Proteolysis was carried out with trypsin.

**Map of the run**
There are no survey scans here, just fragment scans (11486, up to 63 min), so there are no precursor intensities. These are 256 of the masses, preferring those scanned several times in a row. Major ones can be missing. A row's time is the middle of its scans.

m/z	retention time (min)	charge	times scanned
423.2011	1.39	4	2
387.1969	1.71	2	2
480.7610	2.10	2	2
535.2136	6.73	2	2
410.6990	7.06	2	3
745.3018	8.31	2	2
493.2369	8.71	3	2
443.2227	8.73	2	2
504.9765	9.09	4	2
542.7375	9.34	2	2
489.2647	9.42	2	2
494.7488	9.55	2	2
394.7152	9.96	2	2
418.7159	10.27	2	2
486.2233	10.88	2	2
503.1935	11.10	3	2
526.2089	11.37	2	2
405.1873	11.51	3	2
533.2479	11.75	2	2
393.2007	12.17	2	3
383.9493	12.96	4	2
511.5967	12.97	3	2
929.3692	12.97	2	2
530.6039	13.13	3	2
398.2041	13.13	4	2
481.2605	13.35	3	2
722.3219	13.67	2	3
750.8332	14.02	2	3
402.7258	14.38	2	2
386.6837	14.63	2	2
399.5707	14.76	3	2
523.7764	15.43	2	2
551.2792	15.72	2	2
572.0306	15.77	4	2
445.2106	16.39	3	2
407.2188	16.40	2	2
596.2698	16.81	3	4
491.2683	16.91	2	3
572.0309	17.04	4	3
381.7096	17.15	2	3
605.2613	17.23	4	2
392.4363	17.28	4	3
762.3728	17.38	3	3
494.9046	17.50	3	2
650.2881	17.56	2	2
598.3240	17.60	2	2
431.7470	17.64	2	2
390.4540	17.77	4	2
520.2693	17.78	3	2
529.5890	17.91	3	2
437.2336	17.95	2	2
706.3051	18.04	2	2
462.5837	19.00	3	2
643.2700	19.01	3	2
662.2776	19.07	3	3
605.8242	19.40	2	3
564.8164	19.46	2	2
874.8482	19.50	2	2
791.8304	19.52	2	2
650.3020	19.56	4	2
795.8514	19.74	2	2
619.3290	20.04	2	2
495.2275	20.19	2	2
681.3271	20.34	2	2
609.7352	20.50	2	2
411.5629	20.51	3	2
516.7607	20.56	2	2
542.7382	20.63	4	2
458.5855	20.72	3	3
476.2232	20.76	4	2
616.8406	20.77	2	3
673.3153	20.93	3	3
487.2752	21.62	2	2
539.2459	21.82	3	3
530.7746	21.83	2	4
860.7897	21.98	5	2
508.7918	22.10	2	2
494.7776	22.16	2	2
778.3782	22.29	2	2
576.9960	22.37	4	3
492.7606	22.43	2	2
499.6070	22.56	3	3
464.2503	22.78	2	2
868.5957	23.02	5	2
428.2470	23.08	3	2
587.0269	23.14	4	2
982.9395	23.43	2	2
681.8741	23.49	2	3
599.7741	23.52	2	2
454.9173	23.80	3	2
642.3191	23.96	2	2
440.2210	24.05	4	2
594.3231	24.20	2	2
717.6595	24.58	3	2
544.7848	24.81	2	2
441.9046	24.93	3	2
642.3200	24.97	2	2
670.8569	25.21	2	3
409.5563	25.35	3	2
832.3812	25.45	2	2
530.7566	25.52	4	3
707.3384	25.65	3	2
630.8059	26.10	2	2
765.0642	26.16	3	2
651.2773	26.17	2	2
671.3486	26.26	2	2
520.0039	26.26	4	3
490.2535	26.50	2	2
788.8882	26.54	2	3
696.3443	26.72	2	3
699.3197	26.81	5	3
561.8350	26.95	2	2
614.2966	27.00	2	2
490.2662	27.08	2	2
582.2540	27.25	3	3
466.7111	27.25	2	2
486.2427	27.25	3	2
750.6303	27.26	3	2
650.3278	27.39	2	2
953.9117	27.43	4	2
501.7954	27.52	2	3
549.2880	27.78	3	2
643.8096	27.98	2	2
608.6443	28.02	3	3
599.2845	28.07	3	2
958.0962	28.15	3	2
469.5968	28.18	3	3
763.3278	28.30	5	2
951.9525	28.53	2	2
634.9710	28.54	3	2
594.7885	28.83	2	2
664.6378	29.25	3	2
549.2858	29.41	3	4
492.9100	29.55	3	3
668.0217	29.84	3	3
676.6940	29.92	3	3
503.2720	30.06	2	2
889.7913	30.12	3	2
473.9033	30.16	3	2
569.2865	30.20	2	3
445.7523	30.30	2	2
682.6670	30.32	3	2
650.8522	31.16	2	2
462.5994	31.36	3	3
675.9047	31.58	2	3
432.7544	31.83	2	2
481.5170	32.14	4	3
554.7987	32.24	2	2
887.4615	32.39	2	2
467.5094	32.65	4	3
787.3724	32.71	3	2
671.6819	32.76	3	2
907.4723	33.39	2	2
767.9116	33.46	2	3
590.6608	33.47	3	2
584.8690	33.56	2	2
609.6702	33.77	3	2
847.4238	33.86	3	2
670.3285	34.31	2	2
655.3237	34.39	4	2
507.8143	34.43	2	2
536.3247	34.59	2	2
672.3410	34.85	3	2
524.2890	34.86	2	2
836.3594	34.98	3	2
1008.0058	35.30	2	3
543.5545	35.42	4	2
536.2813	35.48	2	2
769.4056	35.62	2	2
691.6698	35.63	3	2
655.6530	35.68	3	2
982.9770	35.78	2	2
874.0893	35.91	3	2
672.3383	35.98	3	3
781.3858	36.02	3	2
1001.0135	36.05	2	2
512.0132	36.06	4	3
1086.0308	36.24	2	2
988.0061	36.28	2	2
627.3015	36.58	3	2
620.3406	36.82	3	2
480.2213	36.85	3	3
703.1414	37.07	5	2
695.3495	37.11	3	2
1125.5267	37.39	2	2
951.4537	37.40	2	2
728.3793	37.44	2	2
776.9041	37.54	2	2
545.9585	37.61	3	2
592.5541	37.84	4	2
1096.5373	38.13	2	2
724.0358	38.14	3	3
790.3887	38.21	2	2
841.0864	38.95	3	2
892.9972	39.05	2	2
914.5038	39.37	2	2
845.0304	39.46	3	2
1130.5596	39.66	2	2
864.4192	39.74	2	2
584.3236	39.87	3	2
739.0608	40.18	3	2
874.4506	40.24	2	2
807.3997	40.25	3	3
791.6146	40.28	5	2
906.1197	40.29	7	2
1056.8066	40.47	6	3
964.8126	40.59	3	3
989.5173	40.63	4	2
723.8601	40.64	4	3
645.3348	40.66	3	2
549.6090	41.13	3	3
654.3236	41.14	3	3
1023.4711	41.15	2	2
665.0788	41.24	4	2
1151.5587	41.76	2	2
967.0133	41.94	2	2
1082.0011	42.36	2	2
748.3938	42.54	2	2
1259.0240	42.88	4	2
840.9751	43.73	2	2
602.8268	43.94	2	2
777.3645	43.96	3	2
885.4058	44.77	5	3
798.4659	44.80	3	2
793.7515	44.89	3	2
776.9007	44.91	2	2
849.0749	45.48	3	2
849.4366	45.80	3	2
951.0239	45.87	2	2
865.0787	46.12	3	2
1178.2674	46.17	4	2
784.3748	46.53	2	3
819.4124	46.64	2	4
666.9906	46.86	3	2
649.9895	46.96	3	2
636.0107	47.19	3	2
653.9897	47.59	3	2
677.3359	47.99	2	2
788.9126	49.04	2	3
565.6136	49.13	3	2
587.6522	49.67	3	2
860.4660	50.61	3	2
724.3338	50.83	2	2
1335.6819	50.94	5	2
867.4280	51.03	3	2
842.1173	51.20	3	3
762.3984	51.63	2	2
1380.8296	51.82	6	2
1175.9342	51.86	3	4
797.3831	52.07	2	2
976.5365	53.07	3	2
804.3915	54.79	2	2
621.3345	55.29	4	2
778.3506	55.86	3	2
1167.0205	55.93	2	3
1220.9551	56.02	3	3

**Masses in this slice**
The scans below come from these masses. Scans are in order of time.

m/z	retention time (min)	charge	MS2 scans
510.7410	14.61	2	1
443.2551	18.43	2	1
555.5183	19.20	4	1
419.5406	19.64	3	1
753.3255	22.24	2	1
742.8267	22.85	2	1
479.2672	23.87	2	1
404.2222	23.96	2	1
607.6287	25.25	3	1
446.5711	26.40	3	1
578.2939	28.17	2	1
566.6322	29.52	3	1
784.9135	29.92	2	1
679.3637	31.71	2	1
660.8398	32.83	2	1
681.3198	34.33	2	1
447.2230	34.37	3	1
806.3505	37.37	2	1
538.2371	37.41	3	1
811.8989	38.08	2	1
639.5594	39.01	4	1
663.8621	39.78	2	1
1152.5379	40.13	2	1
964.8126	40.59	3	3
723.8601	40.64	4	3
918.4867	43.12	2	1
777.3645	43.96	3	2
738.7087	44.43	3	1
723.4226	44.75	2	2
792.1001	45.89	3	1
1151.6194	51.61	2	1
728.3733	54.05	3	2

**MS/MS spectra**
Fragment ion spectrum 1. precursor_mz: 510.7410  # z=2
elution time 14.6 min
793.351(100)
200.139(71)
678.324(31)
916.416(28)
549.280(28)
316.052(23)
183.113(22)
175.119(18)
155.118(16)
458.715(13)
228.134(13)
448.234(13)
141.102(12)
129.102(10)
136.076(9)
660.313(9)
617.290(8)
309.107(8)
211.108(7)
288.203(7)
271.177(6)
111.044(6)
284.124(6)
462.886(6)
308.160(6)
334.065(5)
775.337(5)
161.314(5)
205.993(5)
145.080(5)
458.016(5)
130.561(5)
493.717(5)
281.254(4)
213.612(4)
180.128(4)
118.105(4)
Explained peaks: 175.119 y1 +R, 288.203 y2 +I, 448.234 y3 +C(+57.02), 549.280 y4 +T, 678.324 y5 +E, 793.351 y6 +D, 228.134 b2 +NL, 271.177 y2-17, 660.313 y5-18, 775.337 y6-18, 211.108 b2-17, 200.139 a2
Match: NLDETC(+57.02)IR (very high)

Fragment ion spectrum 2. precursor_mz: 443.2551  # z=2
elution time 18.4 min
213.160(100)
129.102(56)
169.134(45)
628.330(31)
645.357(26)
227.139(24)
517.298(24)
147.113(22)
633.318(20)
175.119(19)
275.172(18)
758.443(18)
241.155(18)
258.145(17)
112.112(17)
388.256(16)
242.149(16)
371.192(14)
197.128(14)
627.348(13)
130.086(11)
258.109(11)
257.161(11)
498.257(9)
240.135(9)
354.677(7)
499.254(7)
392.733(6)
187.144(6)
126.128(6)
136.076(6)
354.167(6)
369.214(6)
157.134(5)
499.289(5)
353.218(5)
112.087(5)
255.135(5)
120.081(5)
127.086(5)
Explained peaks: 147.113 y1 +K, 275.172 y2 +Q, 388.256 y3 +L, 517.298 y4 +E, 645.357 y5 +Q, 758.443 y6 +L, 241.155 b2 +(+26.02)-TL, 369.214 b3 +Q, 498.257 b4 +E, 129.102 y1-18, 130.086 y1-17, 257.161 y2-18, 258.145 y2-17, 499.289 y4-18, 627.348 y5-18, 628.330 y5-17, 213.160 a2, 242.149 internal LQ, 258.109 internal QE, 371.192 internal LQE, 499.254 internal QELQ
Match: (+26.02)-TLQELQK (high)

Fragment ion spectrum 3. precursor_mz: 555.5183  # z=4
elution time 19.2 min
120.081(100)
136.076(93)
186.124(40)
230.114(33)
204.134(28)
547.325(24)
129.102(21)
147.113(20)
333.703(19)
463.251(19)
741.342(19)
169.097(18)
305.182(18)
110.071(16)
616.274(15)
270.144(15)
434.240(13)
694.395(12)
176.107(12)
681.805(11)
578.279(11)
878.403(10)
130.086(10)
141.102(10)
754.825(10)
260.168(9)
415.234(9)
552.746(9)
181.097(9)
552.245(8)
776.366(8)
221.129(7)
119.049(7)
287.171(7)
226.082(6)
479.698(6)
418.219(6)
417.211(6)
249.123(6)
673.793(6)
Explained peaks: 147.113 y1 +K, 204.134 y2 +G, 305.182 y3 +T, 463.251 y5 +GT, 578.279 y6 +D, 741.342 y7 +Y, 878.403 y8 +H, 681.805 y12^2+, 434.240 b3 +(+57.02)-FTK, 547.325 b4 +I, 694.395 b5 +F, 129.102 y1-18, 130.086 y1-17, 186.124 y2-18, 287.171 y3-18, 552.245 y10-17^2+, 616.274 y11-17^2+, 754.825 y13-17^2+, 417.211 b3-17, 110.071 immonium H, 120.081 immonium F, 136.076 immonium Y, 552.746 y10-17^2+ 13C
Match: (+57.02)-FTKIFYNQQNHYDGTTGK (low) or FTK(+57.02)IFYNQQNHYDGTTGK (very low)
The site of the modification is ambiguous.

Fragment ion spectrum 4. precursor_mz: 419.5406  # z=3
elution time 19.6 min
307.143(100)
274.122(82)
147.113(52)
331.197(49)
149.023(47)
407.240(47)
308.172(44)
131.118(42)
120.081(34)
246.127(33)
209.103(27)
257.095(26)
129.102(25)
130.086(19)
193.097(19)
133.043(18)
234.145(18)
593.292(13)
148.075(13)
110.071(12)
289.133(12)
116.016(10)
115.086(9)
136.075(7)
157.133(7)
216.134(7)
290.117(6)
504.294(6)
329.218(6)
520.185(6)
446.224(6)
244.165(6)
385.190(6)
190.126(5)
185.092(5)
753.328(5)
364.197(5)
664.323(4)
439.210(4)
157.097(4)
Explained peaks: 147.113 y1 +K, 234.145 y2 +S, 331.197 y3 +P, 446.224 y4 +D, 593.292 y5 +F, 753.328 y6 +C(+57.02), 209.103 b2 +AH, 308.172 b3 +V, 407.240 b4 +V, 504.294 b5 +P, 664.323 b6 +C(+57.02), 129.102 y1-18, 130.086 y1-17, 216.134 y2-18, 157.097 y3-18^2+, 185.092 internal PS, 520.185 internal PC(+57.02)FD, 110.071 immonium H, 120.081 immonium F, 133.043 immonium C(cam)
Match: AHVVPC(+57.02)FDPSK (very high)

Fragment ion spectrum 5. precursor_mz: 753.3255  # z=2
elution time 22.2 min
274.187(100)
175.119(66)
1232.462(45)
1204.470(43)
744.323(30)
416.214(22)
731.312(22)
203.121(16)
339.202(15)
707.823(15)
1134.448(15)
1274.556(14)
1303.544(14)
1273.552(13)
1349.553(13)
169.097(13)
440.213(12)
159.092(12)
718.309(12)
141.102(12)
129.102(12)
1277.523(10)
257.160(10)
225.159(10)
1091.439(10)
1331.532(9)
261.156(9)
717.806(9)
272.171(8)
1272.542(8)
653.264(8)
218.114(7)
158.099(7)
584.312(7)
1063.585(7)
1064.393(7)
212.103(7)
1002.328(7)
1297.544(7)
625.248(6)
Explained peaks: no assignments
Match: not identified

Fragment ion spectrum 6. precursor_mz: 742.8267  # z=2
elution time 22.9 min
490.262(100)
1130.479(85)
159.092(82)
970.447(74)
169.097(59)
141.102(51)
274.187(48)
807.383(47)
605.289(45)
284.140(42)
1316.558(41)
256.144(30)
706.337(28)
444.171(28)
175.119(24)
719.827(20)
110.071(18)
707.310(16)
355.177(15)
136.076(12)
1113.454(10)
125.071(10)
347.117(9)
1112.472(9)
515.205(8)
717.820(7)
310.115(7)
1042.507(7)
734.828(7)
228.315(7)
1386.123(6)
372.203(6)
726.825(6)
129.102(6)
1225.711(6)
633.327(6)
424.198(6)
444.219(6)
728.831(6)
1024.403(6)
Explained peaks: 175.119 y1 +R, 274.187 y2 +V, 490.262 y4 +SE, 605.289 y5 +N(+0.98), 706.337 y6 +T, 807.383 y7 +T, 970.447 y8 +Y, 1130.479 y9 +C(+57.02), 1316.558 y10 +W, 707.310 y11^2+ +P, 169.097 b2 +AP, 355.177 b3 +W, 515.205 b4 +C(+57.02), 1112.472 y9-18, 1113.454 y9-17, 141.102 a2, 256.144 internal PW-28, 284.140 internal PW, 347.117 internal WC(+57.02), 444.171 internal PWC(+57.02), 136.076 immonium Y, 159.092 immonium W
Match: APWC(+57.02)YTTN(+0.98)SEVR (very high)

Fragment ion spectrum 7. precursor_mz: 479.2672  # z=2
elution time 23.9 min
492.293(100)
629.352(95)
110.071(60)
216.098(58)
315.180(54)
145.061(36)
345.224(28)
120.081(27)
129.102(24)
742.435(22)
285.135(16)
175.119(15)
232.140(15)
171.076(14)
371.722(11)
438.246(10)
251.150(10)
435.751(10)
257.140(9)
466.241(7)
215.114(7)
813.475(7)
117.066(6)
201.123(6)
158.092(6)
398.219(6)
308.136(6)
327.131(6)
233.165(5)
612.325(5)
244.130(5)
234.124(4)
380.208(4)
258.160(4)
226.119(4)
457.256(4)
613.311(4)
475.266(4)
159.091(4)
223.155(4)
Explained peaks: 175.119 y1 +R, 232.140 y2 +G, 345.224 y3 +L, 492.293 y4 +F, 629.352 y5 +H, 315.180 y5^2+, 742.435 y6 +L, 371.722 y6^2+, 813.475 y7 +A, 435.751 y8^2+ +G, 145.061 b2 +SG, 216.098 b3 +A, 466.241 b5 +LH, 613.311 b6 +F, 158.092 y1-17, 215.114 y2-17, 475.266 y4-17, 612.325 y5-17, 117.066 a2, 438.246 a5, 223.155 internal LH-28, 251.150 internal LH, 257.140 internal HF-28, 285.135 internal HF, 398.219 internal LHF, 110.071 immonium H, 120.081 immonium F
Match: SGALHFLGR (very high)

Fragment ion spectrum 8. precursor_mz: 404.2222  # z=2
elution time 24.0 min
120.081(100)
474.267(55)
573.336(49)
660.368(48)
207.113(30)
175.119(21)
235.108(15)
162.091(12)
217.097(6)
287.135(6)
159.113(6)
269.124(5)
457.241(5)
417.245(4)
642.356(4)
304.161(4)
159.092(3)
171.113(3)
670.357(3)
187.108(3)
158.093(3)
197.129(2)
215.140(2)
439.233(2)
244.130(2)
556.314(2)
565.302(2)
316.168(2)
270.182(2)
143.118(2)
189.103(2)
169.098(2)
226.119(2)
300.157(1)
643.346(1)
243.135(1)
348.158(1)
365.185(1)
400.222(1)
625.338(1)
Explained peaks: 175.119 y1 +R, 304.161 y2 +E, 417.245 y3 +L, 474.267 y4 +G, 573.336 y5 +V, 660.368 y6 +S, 235.108 b2 +FS, 158.093 y1-17, 287.135 y2-17, 400.222 y3-17, 457.241 y4-17, 556.314 y5-17, 642.356 y6-18, 643.346 y6-17, 217.097 b2-18, 316.168 b3-18, 207.113 a2, 143.118 internal GL-28, 159.113 internal SV-28, 169.098 internal SV-18, 171.113 internal GL, 187.108 internal SV, 215.140 internal LE-28, 226.119 internal SVG-18, 243.135 internal LE, 244.130 internal SVG, 270.182 internal VGL, 300.157 internal GLE, 120.081 immonium F
Match: FSVGLER (very high)

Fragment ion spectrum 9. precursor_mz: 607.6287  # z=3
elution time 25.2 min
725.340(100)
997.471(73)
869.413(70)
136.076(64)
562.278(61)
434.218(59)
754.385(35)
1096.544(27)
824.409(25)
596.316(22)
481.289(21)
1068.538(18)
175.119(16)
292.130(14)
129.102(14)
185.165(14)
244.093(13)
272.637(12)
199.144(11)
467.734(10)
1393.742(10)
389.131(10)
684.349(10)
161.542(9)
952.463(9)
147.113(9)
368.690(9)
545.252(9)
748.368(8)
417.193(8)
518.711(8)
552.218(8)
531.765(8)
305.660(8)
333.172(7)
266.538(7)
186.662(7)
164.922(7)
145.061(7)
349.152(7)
Explained peaks: 175.119 y1 +R, 434.218 y4 +GAM, 562.278 y5 +Q, 725.340 y6 +Y, 824.409 y7 +V, 952.463 y8 +Q, 481.289 b4, 596.316 b5 +D, 754.385 b7 +SA, 869.413 b8 +D, 997.471 b9 +Q, 1096.544 b10 +V, 417.193 y4-17, 545.252 y5-17, 333.172 b6-18^2+, 368.690 b7-18^2+, 1068.538 a10, 244.093 internal QD, 292.130 internal YQ, 349.152 internal YQG, 389.131 internal DSAD, 136.076 immonium Y
Match: (+26.02)-RGLQDSADQVYQGAMR (moderate)

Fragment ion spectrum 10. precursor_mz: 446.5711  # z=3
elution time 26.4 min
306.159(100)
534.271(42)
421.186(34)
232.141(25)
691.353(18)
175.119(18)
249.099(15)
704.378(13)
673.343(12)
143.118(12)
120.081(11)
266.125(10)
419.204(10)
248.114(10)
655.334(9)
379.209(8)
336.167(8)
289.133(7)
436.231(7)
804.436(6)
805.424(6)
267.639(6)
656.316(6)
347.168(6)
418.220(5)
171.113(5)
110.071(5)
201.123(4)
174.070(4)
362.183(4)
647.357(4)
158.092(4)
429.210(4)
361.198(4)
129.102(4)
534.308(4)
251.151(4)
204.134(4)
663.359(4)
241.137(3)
Explained peaks: 175.119 y1 +R, 306.159 y2 +M, 421.186 y3 +D, 534.271 y4 +I, 267.639 y4^2+, 647.357 y5 +I, 704.378 y6 +G, 805.424 y7 +T, 266.125 b2 +QH, 379.209 b3 +L, 436.231 b4 +G, 691.353 b7 +PTG, 804.436 b8 +I, 158.092 y1-17, 289.133 y2-17, 248.114 b2-18, 249.099 b2-17, 361.198 b3-18, 362.183 b3-17, 418.220 b4-18, 419.204 b4-17, 673.343 b7-18, 663.359 a7, 143.118 internal LG-28, 171.113 internal LG, 251.151 internal HL, 110.071 immonium H
Match: QHLGPTGIIDMR (very high)

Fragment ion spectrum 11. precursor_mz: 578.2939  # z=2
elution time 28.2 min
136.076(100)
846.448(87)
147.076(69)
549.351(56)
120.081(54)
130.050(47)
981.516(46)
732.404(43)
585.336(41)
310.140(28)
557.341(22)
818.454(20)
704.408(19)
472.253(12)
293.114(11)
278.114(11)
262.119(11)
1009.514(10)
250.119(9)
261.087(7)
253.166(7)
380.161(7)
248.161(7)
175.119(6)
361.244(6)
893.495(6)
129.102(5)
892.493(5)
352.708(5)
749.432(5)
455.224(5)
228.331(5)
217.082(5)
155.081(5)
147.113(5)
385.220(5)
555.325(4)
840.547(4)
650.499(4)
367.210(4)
Explained peaks: 147.076 y1 +Q, 310.140 y2 +Y, 385.220 b3 +LRD, 472.253 b4 +S, 585.336 b5 +L, 732.404 b6 +F, 846.448 b7 +N, 1009.514 b8 +Y, 130.050 y1-17, 293.114 y2-17, 253.166 b2-17, 367.210 b3-18, 455.224 b4-17, 557.341 a5, 704.408 a6, 818.454 a7, 981.516 a8, 250.119 internal NY-28, 262.119 internal FN, 278.114 internal NY, 120.081 immonium F, 136.076 immonium Y
Match: LRDSLFNYQ (very high)

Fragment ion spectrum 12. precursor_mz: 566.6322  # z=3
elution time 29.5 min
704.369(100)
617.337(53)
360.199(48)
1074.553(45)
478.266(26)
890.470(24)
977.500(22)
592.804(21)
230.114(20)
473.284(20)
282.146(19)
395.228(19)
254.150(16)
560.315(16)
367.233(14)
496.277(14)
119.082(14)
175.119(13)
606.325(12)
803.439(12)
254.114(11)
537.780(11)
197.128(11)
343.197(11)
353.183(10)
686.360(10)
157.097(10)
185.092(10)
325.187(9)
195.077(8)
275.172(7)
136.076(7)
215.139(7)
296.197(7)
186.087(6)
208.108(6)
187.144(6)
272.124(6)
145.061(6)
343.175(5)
Explained peaks: 175.119 y1 +R, 360.199 y3 +GQ, 473.284 y4 +L, 560.315 y5 +S, 617.337 y6 +G, 704.369 y7 +S, 803.439 y8 +V, 890.470 y9 +S, 977.500 y10 +S, 1074.553 y11 +P, 537.780 y11^2+, 282.146 b3 +(-17.03)-QAV, 395.228 b4 +L, 496.277 b5 +T, 343.175 y3-17, 686.360 y7-18, 592.804 y12-18^2+, 478.266 b5-18, 606.325 b6-18, 254.150 a3, 367.233 a4, 145.061 internal SG, 157.097 internal PS-28, 185.092 internal PS, 186.087 internal GQ, 187.144 internal LT-28, 197.128 internal LT-18, 215.139 internal LT, 230.114 internal TQ, 254.114 internal PSS-18, 272.124 internal PSS, 325.187 internal LTQ-18, 343.197 internal LTQ
Match: (-17.03)-QAVLTQPSSVSGSLGQR (very high)

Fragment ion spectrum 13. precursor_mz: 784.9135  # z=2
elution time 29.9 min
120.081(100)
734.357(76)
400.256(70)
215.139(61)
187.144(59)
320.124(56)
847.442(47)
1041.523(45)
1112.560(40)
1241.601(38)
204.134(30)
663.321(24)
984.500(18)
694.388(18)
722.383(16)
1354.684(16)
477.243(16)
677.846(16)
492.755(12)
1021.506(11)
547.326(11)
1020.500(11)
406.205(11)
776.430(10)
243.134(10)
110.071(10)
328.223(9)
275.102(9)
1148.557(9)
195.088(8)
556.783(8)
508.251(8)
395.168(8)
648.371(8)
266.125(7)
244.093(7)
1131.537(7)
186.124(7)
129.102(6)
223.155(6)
Explained peaks: 406.205 y4, 477.243 y5 +A, 663.321 y6 +W, 734.357 y7 +A, 847.442 y8 +I, 984.500 y9 +H, 492.755 y9^2+, 1041.523 y10 +G, 1112.560 y11 +A, 556.783 y11^2+, 1241.601 y12 +E, 1354.684 y13 +L, 677.846 y13^2+, 215.139 b2 +TL, 328.223 b3 +L, 722.383 b7, 187.144 a2, 694.388 a7, 195.088 internal GH, 243.134 internal LE, 266.125 internal AGH, 395.168 internal EAGH, 110.071 immonium H
Match: TLLEAGHIAWASSGR (very high)
Another precursor seems to contribute: DGFVQDEGATFPVGK (2+), giving 204.134 y2, 320.124 b3, 400.256 y4, 547.326 y5, 648.371 y6, 776.430 y8, 1020.500 y10, 1148.557 y11

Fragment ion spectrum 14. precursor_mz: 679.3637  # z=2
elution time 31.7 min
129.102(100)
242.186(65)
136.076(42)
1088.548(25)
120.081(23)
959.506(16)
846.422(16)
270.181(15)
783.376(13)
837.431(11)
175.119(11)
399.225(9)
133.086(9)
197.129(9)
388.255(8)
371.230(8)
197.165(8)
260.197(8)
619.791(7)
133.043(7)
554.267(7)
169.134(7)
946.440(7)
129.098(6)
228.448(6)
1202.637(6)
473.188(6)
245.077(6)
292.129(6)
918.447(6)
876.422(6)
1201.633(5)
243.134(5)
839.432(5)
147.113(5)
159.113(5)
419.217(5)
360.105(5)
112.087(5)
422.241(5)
Explained peaks: 147.113 y1 +K, 260.197 y2 +I, 388.255 y3 +Q, 846.422 y7, 959.506 y8 +L, 1088.548 y9 +E, 1201.633 y10 +L, 270.181 b2 +(+57.02)-VL, 399.225 b3 +E, 129.102 a1, 242.186 a2, 371.230 a3, 243.134 internal LE, 245.077 internal DE, 360.105 internal DDE, 473.188 internal ELDD, 1202.637 y10 13C
Match: (+57.02)-VLELDDEVQIK (high)

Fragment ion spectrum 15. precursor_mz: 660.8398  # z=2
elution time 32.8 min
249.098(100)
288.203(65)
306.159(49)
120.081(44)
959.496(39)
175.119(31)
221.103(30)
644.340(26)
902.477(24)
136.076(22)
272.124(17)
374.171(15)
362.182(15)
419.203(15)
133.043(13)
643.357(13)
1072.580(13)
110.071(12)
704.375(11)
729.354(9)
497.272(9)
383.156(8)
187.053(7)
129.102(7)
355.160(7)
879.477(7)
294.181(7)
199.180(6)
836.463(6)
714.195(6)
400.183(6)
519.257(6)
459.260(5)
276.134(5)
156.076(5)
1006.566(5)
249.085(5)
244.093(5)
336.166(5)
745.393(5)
Relative to scan 10, this peptide measures about 17.03 Da lighter. Recurring here: that scan's y1, y2 and y6. Shifted by that mass: that scan's b2 to 249.098, b3 to 362.182, b4 to 419.203.
Explained peaks: 175.119 y1 +R, 306.159 y2 +M, 704.375 y6, 902.477 y8 +PT, 959.496 y9 +G, 1072.580 y10 +L, 249.098 b2 +(-17.03)-QH, 362.182 b3 +L, 419.203 b4 +G, 221.103 a2, 110.071 immonium H
Match: (-17.03)-QHLGPTGIIDMR (very high)

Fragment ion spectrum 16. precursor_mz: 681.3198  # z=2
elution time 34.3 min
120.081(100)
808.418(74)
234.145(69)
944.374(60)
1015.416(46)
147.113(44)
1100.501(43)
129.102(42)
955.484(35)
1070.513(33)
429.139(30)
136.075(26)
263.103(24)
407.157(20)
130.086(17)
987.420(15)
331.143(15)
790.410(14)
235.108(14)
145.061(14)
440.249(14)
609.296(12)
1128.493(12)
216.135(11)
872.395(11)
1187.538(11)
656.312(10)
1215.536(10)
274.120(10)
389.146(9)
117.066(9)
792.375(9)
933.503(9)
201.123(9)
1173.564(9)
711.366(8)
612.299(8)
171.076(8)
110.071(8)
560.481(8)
Explained peaks: 147.113 y1 +K, 234.145 y2 +S, 612.299 y6, 711.366 y7 +V, 808.418 y8 +P, 955.484 y9 +F, 1070.513 y10 +D, 609.296 y11^2+ +F, 145.061 b2 +GS, 407.157 b4 +FD, 944.374 b9, 1015.416 b10 +A, 1128.493 b11 +I, 1215.536 b12 +S, 129.102 y1-18, 130.086 y1-17, 216.135 y2-18, 790.410 y8-18, 274.120 b3-18, 389.146 b4-18, 117.066 a2, 987.420 a10, 1100.501 a11, 1187.538 a12, 201.123 internal IS, 235.108 internal SF, 263.103 internal FD, 120.081 immonium F
Match: GSFDFPVGDAISK, carrying a sodium ion in place of a proton (+21.982 Da) at an undetermined site (high)

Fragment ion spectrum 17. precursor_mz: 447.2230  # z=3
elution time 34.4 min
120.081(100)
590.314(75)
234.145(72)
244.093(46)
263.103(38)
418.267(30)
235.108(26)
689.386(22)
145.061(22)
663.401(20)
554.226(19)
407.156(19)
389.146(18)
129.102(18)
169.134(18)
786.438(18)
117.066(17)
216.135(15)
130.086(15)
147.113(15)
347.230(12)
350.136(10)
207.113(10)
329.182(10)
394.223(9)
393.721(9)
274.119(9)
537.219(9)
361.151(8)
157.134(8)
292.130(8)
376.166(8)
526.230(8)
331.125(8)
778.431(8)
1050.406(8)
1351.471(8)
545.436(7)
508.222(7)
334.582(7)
Against scan 16, the neutral mass is about 21.98 Da lighter. Shared peaks include that scan's b2, b4, y1 and y2. Moved by the same mass: scan 16's y6 to 590.314, y7 to 689.386, y8 to 786.438.
Explained peaks: 147.113 y1 +K, 234.145 y2 +S, 347.230 y3 +I, 418.267 y4 +A, 590.314 y6 +GD, 689.386 y7 +V, 786.438 y8 +P, 393.721 y8^2+, 145.061 b2 +GS, 292.130 b3 +F, 407.156 b4 +D, 554.226 b5 +F, 129.102 y1-18, 130.086 y1-17, 216.135 y2-18, 274.119 b3-18, 389.146 b4-18, 117.066 a2, 526.230 a5, 207.113 internal SF-28, 235.108 internal SF, 244.093 internal GDA, 263.103 internal FD, 350.136 internal SFD, 120.081 immonium F, 394.223 y8^2+ 13C
Match: GSFDFPVGDAISK (very high)

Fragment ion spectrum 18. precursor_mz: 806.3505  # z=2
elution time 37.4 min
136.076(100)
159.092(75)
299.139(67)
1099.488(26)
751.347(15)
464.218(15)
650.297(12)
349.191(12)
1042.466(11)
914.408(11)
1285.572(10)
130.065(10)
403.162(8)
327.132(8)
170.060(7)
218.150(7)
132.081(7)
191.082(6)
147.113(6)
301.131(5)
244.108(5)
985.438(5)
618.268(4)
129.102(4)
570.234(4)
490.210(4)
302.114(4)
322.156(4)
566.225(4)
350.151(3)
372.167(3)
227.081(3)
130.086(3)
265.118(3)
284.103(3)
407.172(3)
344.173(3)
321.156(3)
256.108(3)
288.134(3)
Explained peaks: 147.113 y1 +K, 218.150 y2 +A, 349.191 y3 +M, 464.218 y4 +D, 650.297 y5 +W, 751.347 y6 +T, 914.408 y7 +Y, 985.438 y8 +A, 1042.466 y9 +G, 1099.488 y10 +G, 1285.572 y11 +W, 327.132 b2 +YY, 570.234 b4 +WG, 129.102 y1-18, 130.086 y1-17, 299.139 a2, 244.108 internal WG, 265.118 internal YT, 288.134 internal TW, 301.131 internal WGG, 302.114 internal WD, 322.156 internal YW-28, 350.151 internal YW, 372.167 internal WGGA, 403.162 internal TWD, 407.172 internal YWG, 566.225 internal YTWD, 136.076 immonium Y, 159.092 immonium W
Match: YYWGGAYTWDMAK (very high)

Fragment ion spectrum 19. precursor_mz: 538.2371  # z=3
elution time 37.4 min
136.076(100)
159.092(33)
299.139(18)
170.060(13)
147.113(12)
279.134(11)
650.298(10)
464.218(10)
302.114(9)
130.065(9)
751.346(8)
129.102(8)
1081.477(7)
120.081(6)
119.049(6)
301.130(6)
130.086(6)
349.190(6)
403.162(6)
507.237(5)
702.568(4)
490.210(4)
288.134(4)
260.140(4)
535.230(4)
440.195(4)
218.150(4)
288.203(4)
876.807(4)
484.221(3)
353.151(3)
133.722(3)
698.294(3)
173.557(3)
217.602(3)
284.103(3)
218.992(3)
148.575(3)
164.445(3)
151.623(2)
Explained peaks: 147.113 y1 +K, 218.150 y2 +A, 349.190 y3 +M, 464.218 y4 +D, 650.298 y5 +W, 751.346 y6 +T, 698.294 b6, 129.102 y1-18, 130.086 y1-17, 484.221 y8-18^2+, 1081.477 y10-18, 299.139 a2, 260.140 internal TW-28, 288.134 internal TW, 301.130 internal WGG, 302.114 internal WD, 403.162 internal TWD, 136.076 immonium Y, 159.092 immonium W
Match: YYWGGAYTWDMAK selected as M+1 (very high)

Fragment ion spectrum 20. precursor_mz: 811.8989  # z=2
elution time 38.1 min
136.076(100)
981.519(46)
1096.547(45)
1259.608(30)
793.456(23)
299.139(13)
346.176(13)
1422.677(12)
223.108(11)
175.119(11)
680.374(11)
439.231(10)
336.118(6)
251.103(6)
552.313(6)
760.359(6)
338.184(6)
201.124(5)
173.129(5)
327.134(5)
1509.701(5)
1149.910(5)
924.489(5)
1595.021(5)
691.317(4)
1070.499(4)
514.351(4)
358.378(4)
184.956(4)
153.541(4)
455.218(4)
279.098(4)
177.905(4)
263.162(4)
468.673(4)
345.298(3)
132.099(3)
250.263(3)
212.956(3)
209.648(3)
Explained peaks: 175.119 y1 +R, 338.184 y2 +Y, 439.231 y3 +T, 552.313 y4 +L, 680.374 y5 +Q, 793.456 y6 +I, 924.489 y7 +M, 981.519 y8 +G, 1096.547 y9 +D, 1259.608 y10 +Y, 1422.677 y11 +Y, 1509.701 y12 +S, 201.124 b2 +LS, 346.176 b3-18, 173.129 a2, 223.108 internal SY-28, 251.103 internal SY, 279.098 internal YD, 299.139 internal YY-28, 327.134 internal YY, 336.118 internal YDG, 136.076 immonium Y
Match: LSYYDGMIQLTYR (very high)

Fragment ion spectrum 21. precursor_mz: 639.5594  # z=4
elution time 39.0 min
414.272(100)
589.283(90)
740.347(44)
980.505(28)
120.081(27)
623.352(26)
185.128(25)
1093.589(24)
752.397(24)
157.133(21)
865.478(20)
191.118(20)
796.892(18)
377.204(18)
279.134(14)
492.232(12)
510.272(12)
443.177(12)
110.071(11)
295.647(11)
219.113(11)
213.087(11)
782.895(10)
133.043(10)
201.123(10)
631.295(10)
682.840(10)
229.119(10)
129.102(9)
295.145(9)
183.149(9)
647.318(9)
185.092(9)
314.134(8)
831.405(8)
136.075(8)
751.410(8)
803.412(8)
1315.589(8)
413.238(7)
Explained peaks: 377.204 y3 +TEK, 492.232 y4 +D, 589.283 y5 +P, 295.145 y5^2+, 803.412 y7 +TL, 219.113 b2 +AF, 647.318 b10^2+, 682.840 b11^2+ +A, 740.347 b12^2+ +D, 796.892 b13^2+ +I, 129.102 y1-18, 191.118 a2, 314.134 internal PDT, 443.177 internal PDTE, 110.071 immonium H, 120.081 immonium F, 133.043 immonium C(cam)
Match: AFDEKLFTFH(+57.02)ADIC(+57.02)TLPDTEK (very low) or AFD(+57.02)EKLFTFHADIC(+57.02)TLPDTEK (very low) or AFDEK(+57.02)LFTFHADIC(+57.02)TLPDTEK (very low) or AFDE(+57.02)KLFTFHADIC(+57.02)TLPDTEK (very low)
The site of the modification is ambiguous.

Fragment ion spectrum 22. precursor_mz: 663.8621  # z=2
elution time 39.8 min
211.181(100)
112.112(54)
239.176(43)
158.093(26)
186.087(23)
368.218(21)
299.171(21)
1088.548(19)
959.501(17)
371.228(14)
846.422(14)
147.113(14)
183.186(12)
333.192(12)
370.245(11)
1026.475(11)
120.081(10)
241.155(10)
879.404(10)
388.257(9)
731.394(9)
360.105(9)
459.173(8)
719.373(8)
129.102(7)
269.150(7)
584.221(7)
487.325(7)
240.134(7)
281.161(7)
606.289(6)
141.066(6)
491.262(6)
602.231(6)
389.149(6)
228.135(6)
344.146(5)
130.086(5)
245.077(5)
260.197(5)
Against scan 14, this peptide measures about 31.00 Da lighter. The peaks in common include scan 14's y1, y2, y3, y7, y8 and y9. Shifted by that mass: scan 14's b2 to 239.176, b3 to 368.218.
Explained peaks: 147.113 y1 +K, 260.197 y2 +I, 388.257 y3 +Q, 487.325 y4 +V, 731.394 y6 +DE, 846.422 y7 +D, 959.501 y8 +L, 1088.548 y9 +E, 239.176 b2 +(+26.02)-VL, 368.218 b3 +E, 129.102 y1-18, 130.086 y1-17, 370.245 y3-18, 371.228 y3-17, 211.181 a2, 228.135 internal VQ, 245.077 internal DE, 344.146 internal LDD, 360.105 internal DDE, 459.173 internal DDEV
Match: (+26.02)-VLELDDEVQIK (moderate)

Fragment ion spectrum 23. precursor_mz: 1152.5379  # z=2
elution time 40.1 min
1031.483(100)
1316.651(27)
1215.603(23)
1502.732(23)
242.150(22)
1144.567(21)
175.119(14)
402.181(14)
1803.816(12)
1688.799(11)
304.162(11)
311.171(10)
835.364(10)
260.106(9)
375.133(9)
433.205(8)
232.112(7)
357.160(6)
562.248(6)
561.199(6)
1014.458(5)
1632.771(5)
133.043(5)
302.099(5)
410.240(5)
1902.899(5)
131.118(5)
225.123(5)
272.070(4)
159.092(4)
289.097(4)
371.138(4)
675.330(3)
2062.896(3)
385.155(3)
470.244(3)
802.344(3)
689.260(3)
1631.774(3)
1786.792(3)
Explained peaks: 175.119 y1 +R, 304.162 y2 +E, 433.205 y3 +E, 562.248 y4 +E, 675.330 y5 +I, 835.364 y6 +C(+57.02), 1031.483 y8 +PV, 1144.567 y9 +L, 1215.603 y10 +A, 1316.651 y11 +T, 1502.732 y12 +W, 1631.774 y13 +E, 1688.799 y14 +G, 1803.816 y15 +D, 1902.899 y16 +V, 242.150 b2 +IQ, 402.181 b3 +C(+57.02), 802.344 b7, 1014.458 y8-17, 1786.792 y15-17, 225.123 b2-17, 385.155 b3-17, 232.112 internal C(+57.02)V-28, 260.106 internal C(+57.02)V, 289.097 internal QC(+57.02), 302.099 internal DGE, 357.160 internal PVC(+57.02), 375.133 internal C(+57.02)VD, 470.244 internal LPVC(+57.02), 133.043 immonium C(cam), 159.092 immonium W, 1632.771 y13 13C
Match: IQC(+57.02)VDGEWTALPVC(+57.02)IEEER (very high)

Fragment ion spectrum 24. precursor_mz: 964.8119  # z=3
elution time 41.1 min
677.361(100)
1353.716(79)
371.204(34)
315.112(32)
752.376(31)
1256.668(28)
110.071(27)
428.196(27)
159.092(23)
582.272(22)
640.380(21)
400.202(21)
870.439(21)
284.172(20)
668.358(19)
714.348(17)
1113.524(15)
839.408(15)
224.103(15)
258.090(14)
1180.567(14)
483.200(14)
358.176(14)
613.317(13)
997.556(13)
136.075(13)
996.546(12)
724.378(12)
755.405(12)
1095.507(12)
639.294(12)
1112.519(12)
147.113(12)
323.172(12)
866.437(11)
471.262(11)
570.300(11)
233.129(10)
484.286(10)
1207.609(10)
Explained peaks: 147.113 y1 +K, 284.172 y2 +H, 371.204 y3 +S, 484.286 y4 +I, 640.380 y6 +GV, 755.405 y7 +N(+0.98), 996.546 y9 +IQ, 1256.668 y11 +PY, 1353.716 y12 +P, 677.361 y12^2+, 1112.519 b10, 866.437 y8-17, 668.358 y12-18^2+, 258.090 internal PC(+57.02), 315.112 internal PC(+57.02)G, 323.172 internal PPQ, 358.176 internal PPY, 428.196 internal GLPC(+57.02), 471.262 internal LPPY, 483.200 internal PPQC(+57.02), 582.272 internal PPQC(+57.02)V, 639.294 internal PPQC(+57.02)VG, 714.348 internal PPYIQN(+0.98), 110.071 immonium H, 136.075 immonium Y, 159.092 immonium W, 997.556 y9 13C, 1113.524 b10 13C
Match: WSSPPQC(+57.02)VGLPC(+57.02)GLPPYIQN(+0.98)GVISHK (high)

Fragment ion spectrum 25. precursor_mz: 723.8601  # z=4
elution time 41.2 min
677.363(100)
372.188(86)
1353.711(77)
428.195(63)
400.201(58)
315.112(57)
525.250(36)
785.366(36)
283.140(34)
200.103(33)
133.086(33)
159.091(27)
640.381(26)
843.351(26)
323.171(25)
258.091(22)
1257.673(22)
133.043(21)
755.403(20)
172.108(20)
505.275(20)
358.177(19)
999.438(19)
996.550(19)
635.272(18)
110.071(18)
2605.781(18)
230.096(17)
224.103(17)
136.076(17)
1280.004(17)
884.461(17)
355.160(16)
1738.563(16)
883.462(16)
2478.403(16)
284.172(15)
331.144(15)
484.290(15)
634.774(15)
The same neutral mass as scan 24, at another charge and at about the same time. The peaks in common include scan 24's y2, y4, y6, y7, y9, y12 and y12^2+.
Explained peaks: 284.172 y2 +HK, 484.290 y4 +IS, 640.381 y6 +GV, 755.403 y7 +N(+0.98), 883.462 y8 +Q, 996.550 y9 +I, 1353.711 y12 +PPY, 677.363 y12^2+, 843.351 b7, 999.438 b9 +VG, 315.112 internal PC(+57.02)G, 323.171 internal PPQ, 331.144 internal C(+57.02)GL, 358.177 internal PPY, 428.195 internal GLPC(+57.02), 525.250 internal PC(+57.02)GLP, 110.071 immonium H, 133.043 immonium C(cam), 136.076 immonium Y, 159.091 immonium W, 884.461 y8 13C
Match: WSSPPQC(+57.02)VGLPC(+57.02)GLPPYIQN(+0.98)GVISHK (high)

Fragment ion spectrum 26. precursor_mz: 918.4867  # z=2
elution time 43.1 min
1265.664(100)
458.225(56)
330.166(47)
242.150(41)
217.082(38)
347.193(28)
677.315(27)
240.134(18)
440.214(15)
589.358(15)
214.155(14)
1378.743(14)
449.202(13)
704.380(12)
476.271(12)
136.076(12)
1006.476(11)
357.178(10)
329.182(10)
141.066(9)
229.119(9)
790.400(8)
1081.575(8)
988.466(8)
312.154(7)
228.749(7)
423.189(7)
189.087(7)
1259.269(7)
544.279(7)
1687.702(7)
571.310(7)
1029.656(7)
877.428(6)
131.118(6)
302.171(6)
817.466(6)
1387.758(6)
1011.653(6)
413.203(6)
Explained peaks: 476.271 y4, 589.358 y5 +L, 704.380 y6 +D, 817.466 y7 +L, 1081.575 y9 +YT, 1265.664 y11 +PS, 1378.743 y12 +I, 217.082 b2 +TD, 330.166 b3 +L, 458.225 b4 +Q, 571.310 b5 +I, 312.154 b3-18, 440.214 b4-18, 189.087 a2, 302.171 a3, 214.155 internal LQ-28, 229.119 internal DL, 242.150 internal LQ, 357.178 internal DLQ, 449.202 internal PSYT, 677.315 internal PSYTLD, 136.076 immonium Y
Match: TDLQIPSYTLDLSEIK (very high)

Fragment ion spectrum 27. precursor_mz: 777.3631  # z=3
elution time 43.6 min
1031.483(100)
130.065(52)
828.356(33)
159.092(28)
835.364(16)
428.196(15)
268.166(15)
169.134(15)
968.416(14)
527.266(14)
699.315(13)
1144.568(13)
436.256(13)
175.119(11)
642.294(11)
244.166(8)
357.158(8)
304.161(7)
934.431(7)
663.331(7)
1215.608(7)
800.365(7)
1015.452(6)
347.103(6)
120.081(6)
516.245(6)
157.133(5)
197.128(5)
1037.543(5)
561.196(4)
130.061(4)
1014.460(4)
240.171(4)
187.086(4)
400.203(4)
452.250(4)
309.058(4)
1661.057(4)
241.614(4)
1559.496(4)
Relative to scan 23, the neutral mass is about 26.01 Da heavier. Recurring here: scan 23's y1, y2, y6, y8, y9 and y10. Moved by the same mass: that scan's b3 to 428.196, b7 to 828.356.
Explained peaks: 175.119 y1 +R, 304.161 y2 +E, 835.364 y6, 934.431 y7 +V, 1031.483 y8 +P, 516.245 y8^2+, 1144.568 y9 +L, 1215.608 y10 +A, 268.166 b2 +(+26.02)-IQ, 428.196 b3 +C(+57.02), 527.266 b4 +V, 642.294 b5 +D, 699.315 b6 +G, 828.356 b7 +E, 1014.460 y8-17, 240.171 a2, 400.203 a3, 800.365 a7, 169.134 internal PV-28, 197.128 internal PV, 357.158 internal PVC(+57.02), 159.092 immonium W
Match: (+26.02)-IQC(+57.02)VDGEWTALPVC(+57.02)IEEER (high)

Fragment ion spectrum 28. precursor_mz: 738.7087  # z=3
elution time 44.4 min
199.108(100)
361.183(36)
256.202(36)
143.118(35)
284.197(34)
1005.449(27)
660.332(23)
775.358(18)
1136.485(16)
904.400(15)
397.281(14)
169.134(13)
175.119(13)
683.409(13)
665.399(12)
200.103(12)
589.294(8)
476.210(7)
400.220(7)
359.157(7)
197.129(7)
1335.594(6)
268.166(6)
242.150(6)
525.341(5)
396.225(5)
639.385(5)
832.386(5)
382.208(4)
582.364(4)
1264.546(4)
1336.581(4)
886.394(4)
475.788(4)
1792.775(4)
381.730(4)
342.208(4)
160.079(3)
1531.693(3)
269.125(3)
Explained peaks: 175.119 y1 +R, 361.183 y3 +GE, 476.210 y4 +D, 589.294 y5 +I, 660.332 y6 +A, 775.358 y7 +D, 904.400 y8 +E, 1005.449 y9 +T, 1136.485 y10 +M, 1264.546 y11 +Q, 1335.594 y12 +A, 1531.693 y14 +PV, 284.197 b2 +(+57.02)-IL, 397.281 b3 +L, 525.341 b4 +Q, 582.364 b5 +G, 683.409 b6 +T, 886.394 y8-18, 665.399 b6-18, 143.118 a1, 256.202 a2, 169.134 internal PV-28, 197.129 internal PV, 199.108 internal TP, 200.103 internal AQ, 242.150 internal LQ, 268.166 internal PVA, 396.225 internal PVAQ, 400.220 internal LQGT
Match: (+57.02)-ILLQGTPVAQMTEDAIDGER (moderate)

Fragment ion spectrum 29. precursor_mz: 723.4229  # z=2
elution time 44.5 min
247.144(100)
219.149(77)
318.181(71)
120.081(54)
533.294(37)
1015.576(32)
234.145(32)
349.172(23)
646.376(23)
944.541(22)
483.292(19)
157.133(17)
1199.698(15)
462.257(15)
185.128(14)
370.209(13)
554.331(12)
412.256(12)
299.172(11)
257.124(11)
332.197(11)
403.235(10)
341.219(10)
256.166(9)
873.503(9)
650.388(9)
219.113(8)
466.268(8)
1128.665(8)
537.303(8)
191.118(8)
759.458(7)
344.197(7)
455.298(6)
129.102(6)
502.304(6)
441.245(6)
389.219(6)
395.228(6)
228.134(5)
Explained peaks: 234.145 y2 +SK, 349.172 y3 +D, 462.257 y4 +I, 533.294 y5 +A, 646.376 y6 +I, 759.458 y7 +L, 873.503 y8 +N, 944.541 y9 +A, 1015.576 y10 +A, 1128.665 y11 +L, 1199.698 y12 +A, 247.144 b2 +VF, 318.181 b3 +A, 502.304 b5 +LA, 129.102 y1-18, 219.149 a2, 157.133 internal AL-28, 185.128 internal AL, 191.118 internal FA-28, 219.113 internal FA, 228.134 internal NL, 256.166 internal ALA, 257.124 internal AAN, 299.172 internal ANL, 332.197 internal FAL, 341.219 internal NLI, 370.209 internal LAAN, 403.235 internal FALA, 412.256 internal ANLI, 120.081 immonium F
Match: VFALAANLIAIDSK (very high)

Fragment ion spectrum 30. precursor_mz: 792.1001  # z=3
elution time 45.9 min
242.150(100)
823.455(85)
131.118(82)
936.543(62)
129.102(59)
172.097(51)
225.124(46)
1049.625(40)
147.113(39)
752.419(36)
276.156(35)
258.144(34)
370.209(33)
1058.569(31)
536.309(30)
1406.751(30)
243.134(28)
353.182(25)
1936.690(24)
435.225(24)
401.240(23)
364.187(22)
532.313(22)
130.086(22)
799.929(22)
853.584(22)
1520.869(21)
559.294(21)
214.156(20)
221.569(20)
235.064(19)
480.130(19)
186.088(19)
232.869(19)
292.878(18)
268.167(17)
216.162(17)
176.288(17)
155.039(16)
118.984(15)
Explained peaks: no assignments
Match: unassigned

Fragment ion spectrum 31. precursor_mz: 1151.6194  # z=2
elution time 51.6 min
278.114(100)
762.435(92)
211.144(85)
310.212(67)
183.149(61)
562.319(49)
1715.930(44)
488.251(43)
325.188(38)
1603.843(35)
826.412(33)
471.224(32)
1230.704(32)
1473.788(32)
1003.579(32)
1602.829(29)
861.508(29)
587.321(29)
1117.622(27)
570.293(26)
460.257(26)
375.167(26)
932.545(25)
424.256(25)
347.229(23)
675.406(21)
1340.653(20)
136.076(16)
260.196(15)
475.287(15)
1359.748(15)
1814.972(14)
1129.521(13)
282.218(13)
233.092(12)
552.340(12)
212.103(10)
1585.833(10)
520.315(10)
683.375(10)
Explained peaks: 260.196 y2 +LK, 347.229 y3 +S, 475.287 y5 +GA, 562.319 y6 +S, 675.406 y7 +L, 762.435 y8 +S, 861.508 y9 +V, 932.545 y10 +A, 1003.579 y11 +A, 1117.622 y12 +N, 1230.704 y13 +L, 1359.748 y14 +E, 1473.788 y15 +N, 1602.829 y16 +E, 1715.930 y17 +L, 1814.972 y18 +V, 278.114 b2 +YN, 375.167 b3 +P, 488.251 b4 +L, 587.321 b5 +V, 471.224 b4-17, 570.293 b5-17, 683.375 b6-17, 460.257 a4, 183.149 internal PL-28, 211.144 internal PL, 212.103 internal NP, 310.212 internal PLV, 325.188 internal NPL, 424.256 internal NPLV, 552.340 internal PLVLE, 136.076 immonium Y, 1603.843 y16 13C
Match: YNPLVLENELNAAVSLSGASLK (very high)

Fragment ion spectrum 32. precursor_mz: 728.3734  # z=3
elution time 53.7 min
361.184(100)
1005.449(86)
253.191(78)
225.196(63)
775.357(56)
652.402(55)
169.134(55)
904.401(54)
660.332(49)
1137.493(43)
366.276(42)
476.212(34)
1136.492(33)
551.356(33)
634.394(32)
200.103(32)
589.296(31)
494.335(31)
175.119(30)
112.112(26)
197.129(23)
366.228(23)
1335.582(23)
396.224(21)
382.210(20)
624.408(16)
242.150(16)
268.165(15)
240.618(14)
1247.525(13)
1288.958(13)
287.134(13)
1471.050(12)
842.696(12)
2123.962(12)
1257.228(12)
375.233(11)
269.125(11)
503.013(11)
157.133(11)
Explained peaks: 175.119 y1 +R, 361.184 y3 +GE, 476.212 y4 +D, 589.296 y5 +I, 660.332 y6 +A, 775.357 y7 +D, 904.401 y8 +E, 1005.449 y9 +T, 1136.492 y10 +M, 1335.582 y12 +AQ, 253.191 b2 +(+26.02)-IL, 366.276 b3 +L, 494.335 b4 +Q, 551.356 b5 +G, 652.402 b6 +T, 287.134 y2-17, 1247.525 y11-17, 634.394 b6-18, 112.112 a1, 225.196 a2, 624.408 a6, 169.134 internal PV-28, 197.129 internal PV, 200.103 internal AQ, 242.150 internal LQ, 268.165 internal PVA, 396.224 internal PVAQ, 1137.493 y10 13C
Match: (+26.02)-ILLQGTPVAQMTEDAIDGER (high)

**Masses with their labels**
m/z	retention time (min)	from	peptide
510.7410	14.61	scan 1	NLDETC(+57.02)IR
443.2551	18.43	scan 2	(+26.02)-TLQELQK
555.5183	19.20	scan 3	(+57.02)-FTKIFYNQQNHYDGTTGK (site uncertain)
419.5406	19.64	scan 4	AHVVPC(+57.02)FDPSK
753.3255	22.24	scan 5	unassigned
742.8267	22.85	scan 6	APWC(+57.02)YTTN(+0.98)SEVR
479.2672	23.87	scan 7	SGALHFLGR
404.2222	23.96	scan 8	FSVGLER
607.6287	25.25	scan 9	(+26.02)-RGLQDSADQVYQGAMR (uncertain)
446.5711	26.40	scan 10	QHLGPTGIIDMR
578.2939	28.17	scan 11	LRDSLFNYQ
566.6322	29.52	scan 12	(-17.03)-QAVLTQPSSVSGSLGQR
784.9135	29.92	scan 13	TLLEAGHIAWASSGR
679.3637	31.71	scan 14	(+57.02)-VLELDDEVQIK
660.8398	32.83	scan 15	(-17.03)-QHLGPTGIIDMR
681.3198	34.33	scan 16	GSFDFPVGDAISK with a sodium ion in place of a proton (+21.982 Da); the site is not settled
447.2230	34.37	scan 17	GSFDFPVGDAISK
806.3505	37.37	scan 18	YYWGGAYTWDMAK
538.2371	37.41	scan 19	YYWGGAYTWDMAK selected as M+1
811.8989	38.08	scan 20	LSYYDGMIQLTYR
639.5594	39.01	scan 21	AFDEKLFTFH(+57.02)ADIC(+57.02)TLPDTEK (only a guess)
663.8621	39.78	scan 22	(+26.02)-VLELDDEVQIK (uncertain)
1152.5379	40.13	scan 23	IQC(+57.02)VDGEWTALPVC(+57.02)IEEER
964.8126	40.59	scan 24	WSSPPQC(+57.02)VGLPC(+57.02)GLPPYIQN(+0.98)GVISHK
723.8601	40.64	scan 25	WSSPPQC(+57.02)VGLPC(+57.02)GLPPYIQN(+0.98)GVISHK
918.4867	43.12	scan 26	TDLQIPSYTLDLSEIK
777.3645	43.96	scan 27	(+26.02)-IQC(+57.02)VDGEWTALPVC(+57.02)IEEER
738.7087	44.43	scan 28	(+57.02)-ILLQGTPVAQMTEDAIDGER (uncertain)
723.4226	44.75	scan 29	VFALAANLIAIDSK
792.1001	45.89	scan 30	unassigned
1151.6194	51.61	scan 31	YNPLVLENELNAAVSLSGASLK
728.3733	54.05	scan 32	(+26.02)-ILLQGTPVAQMTEDAIDGER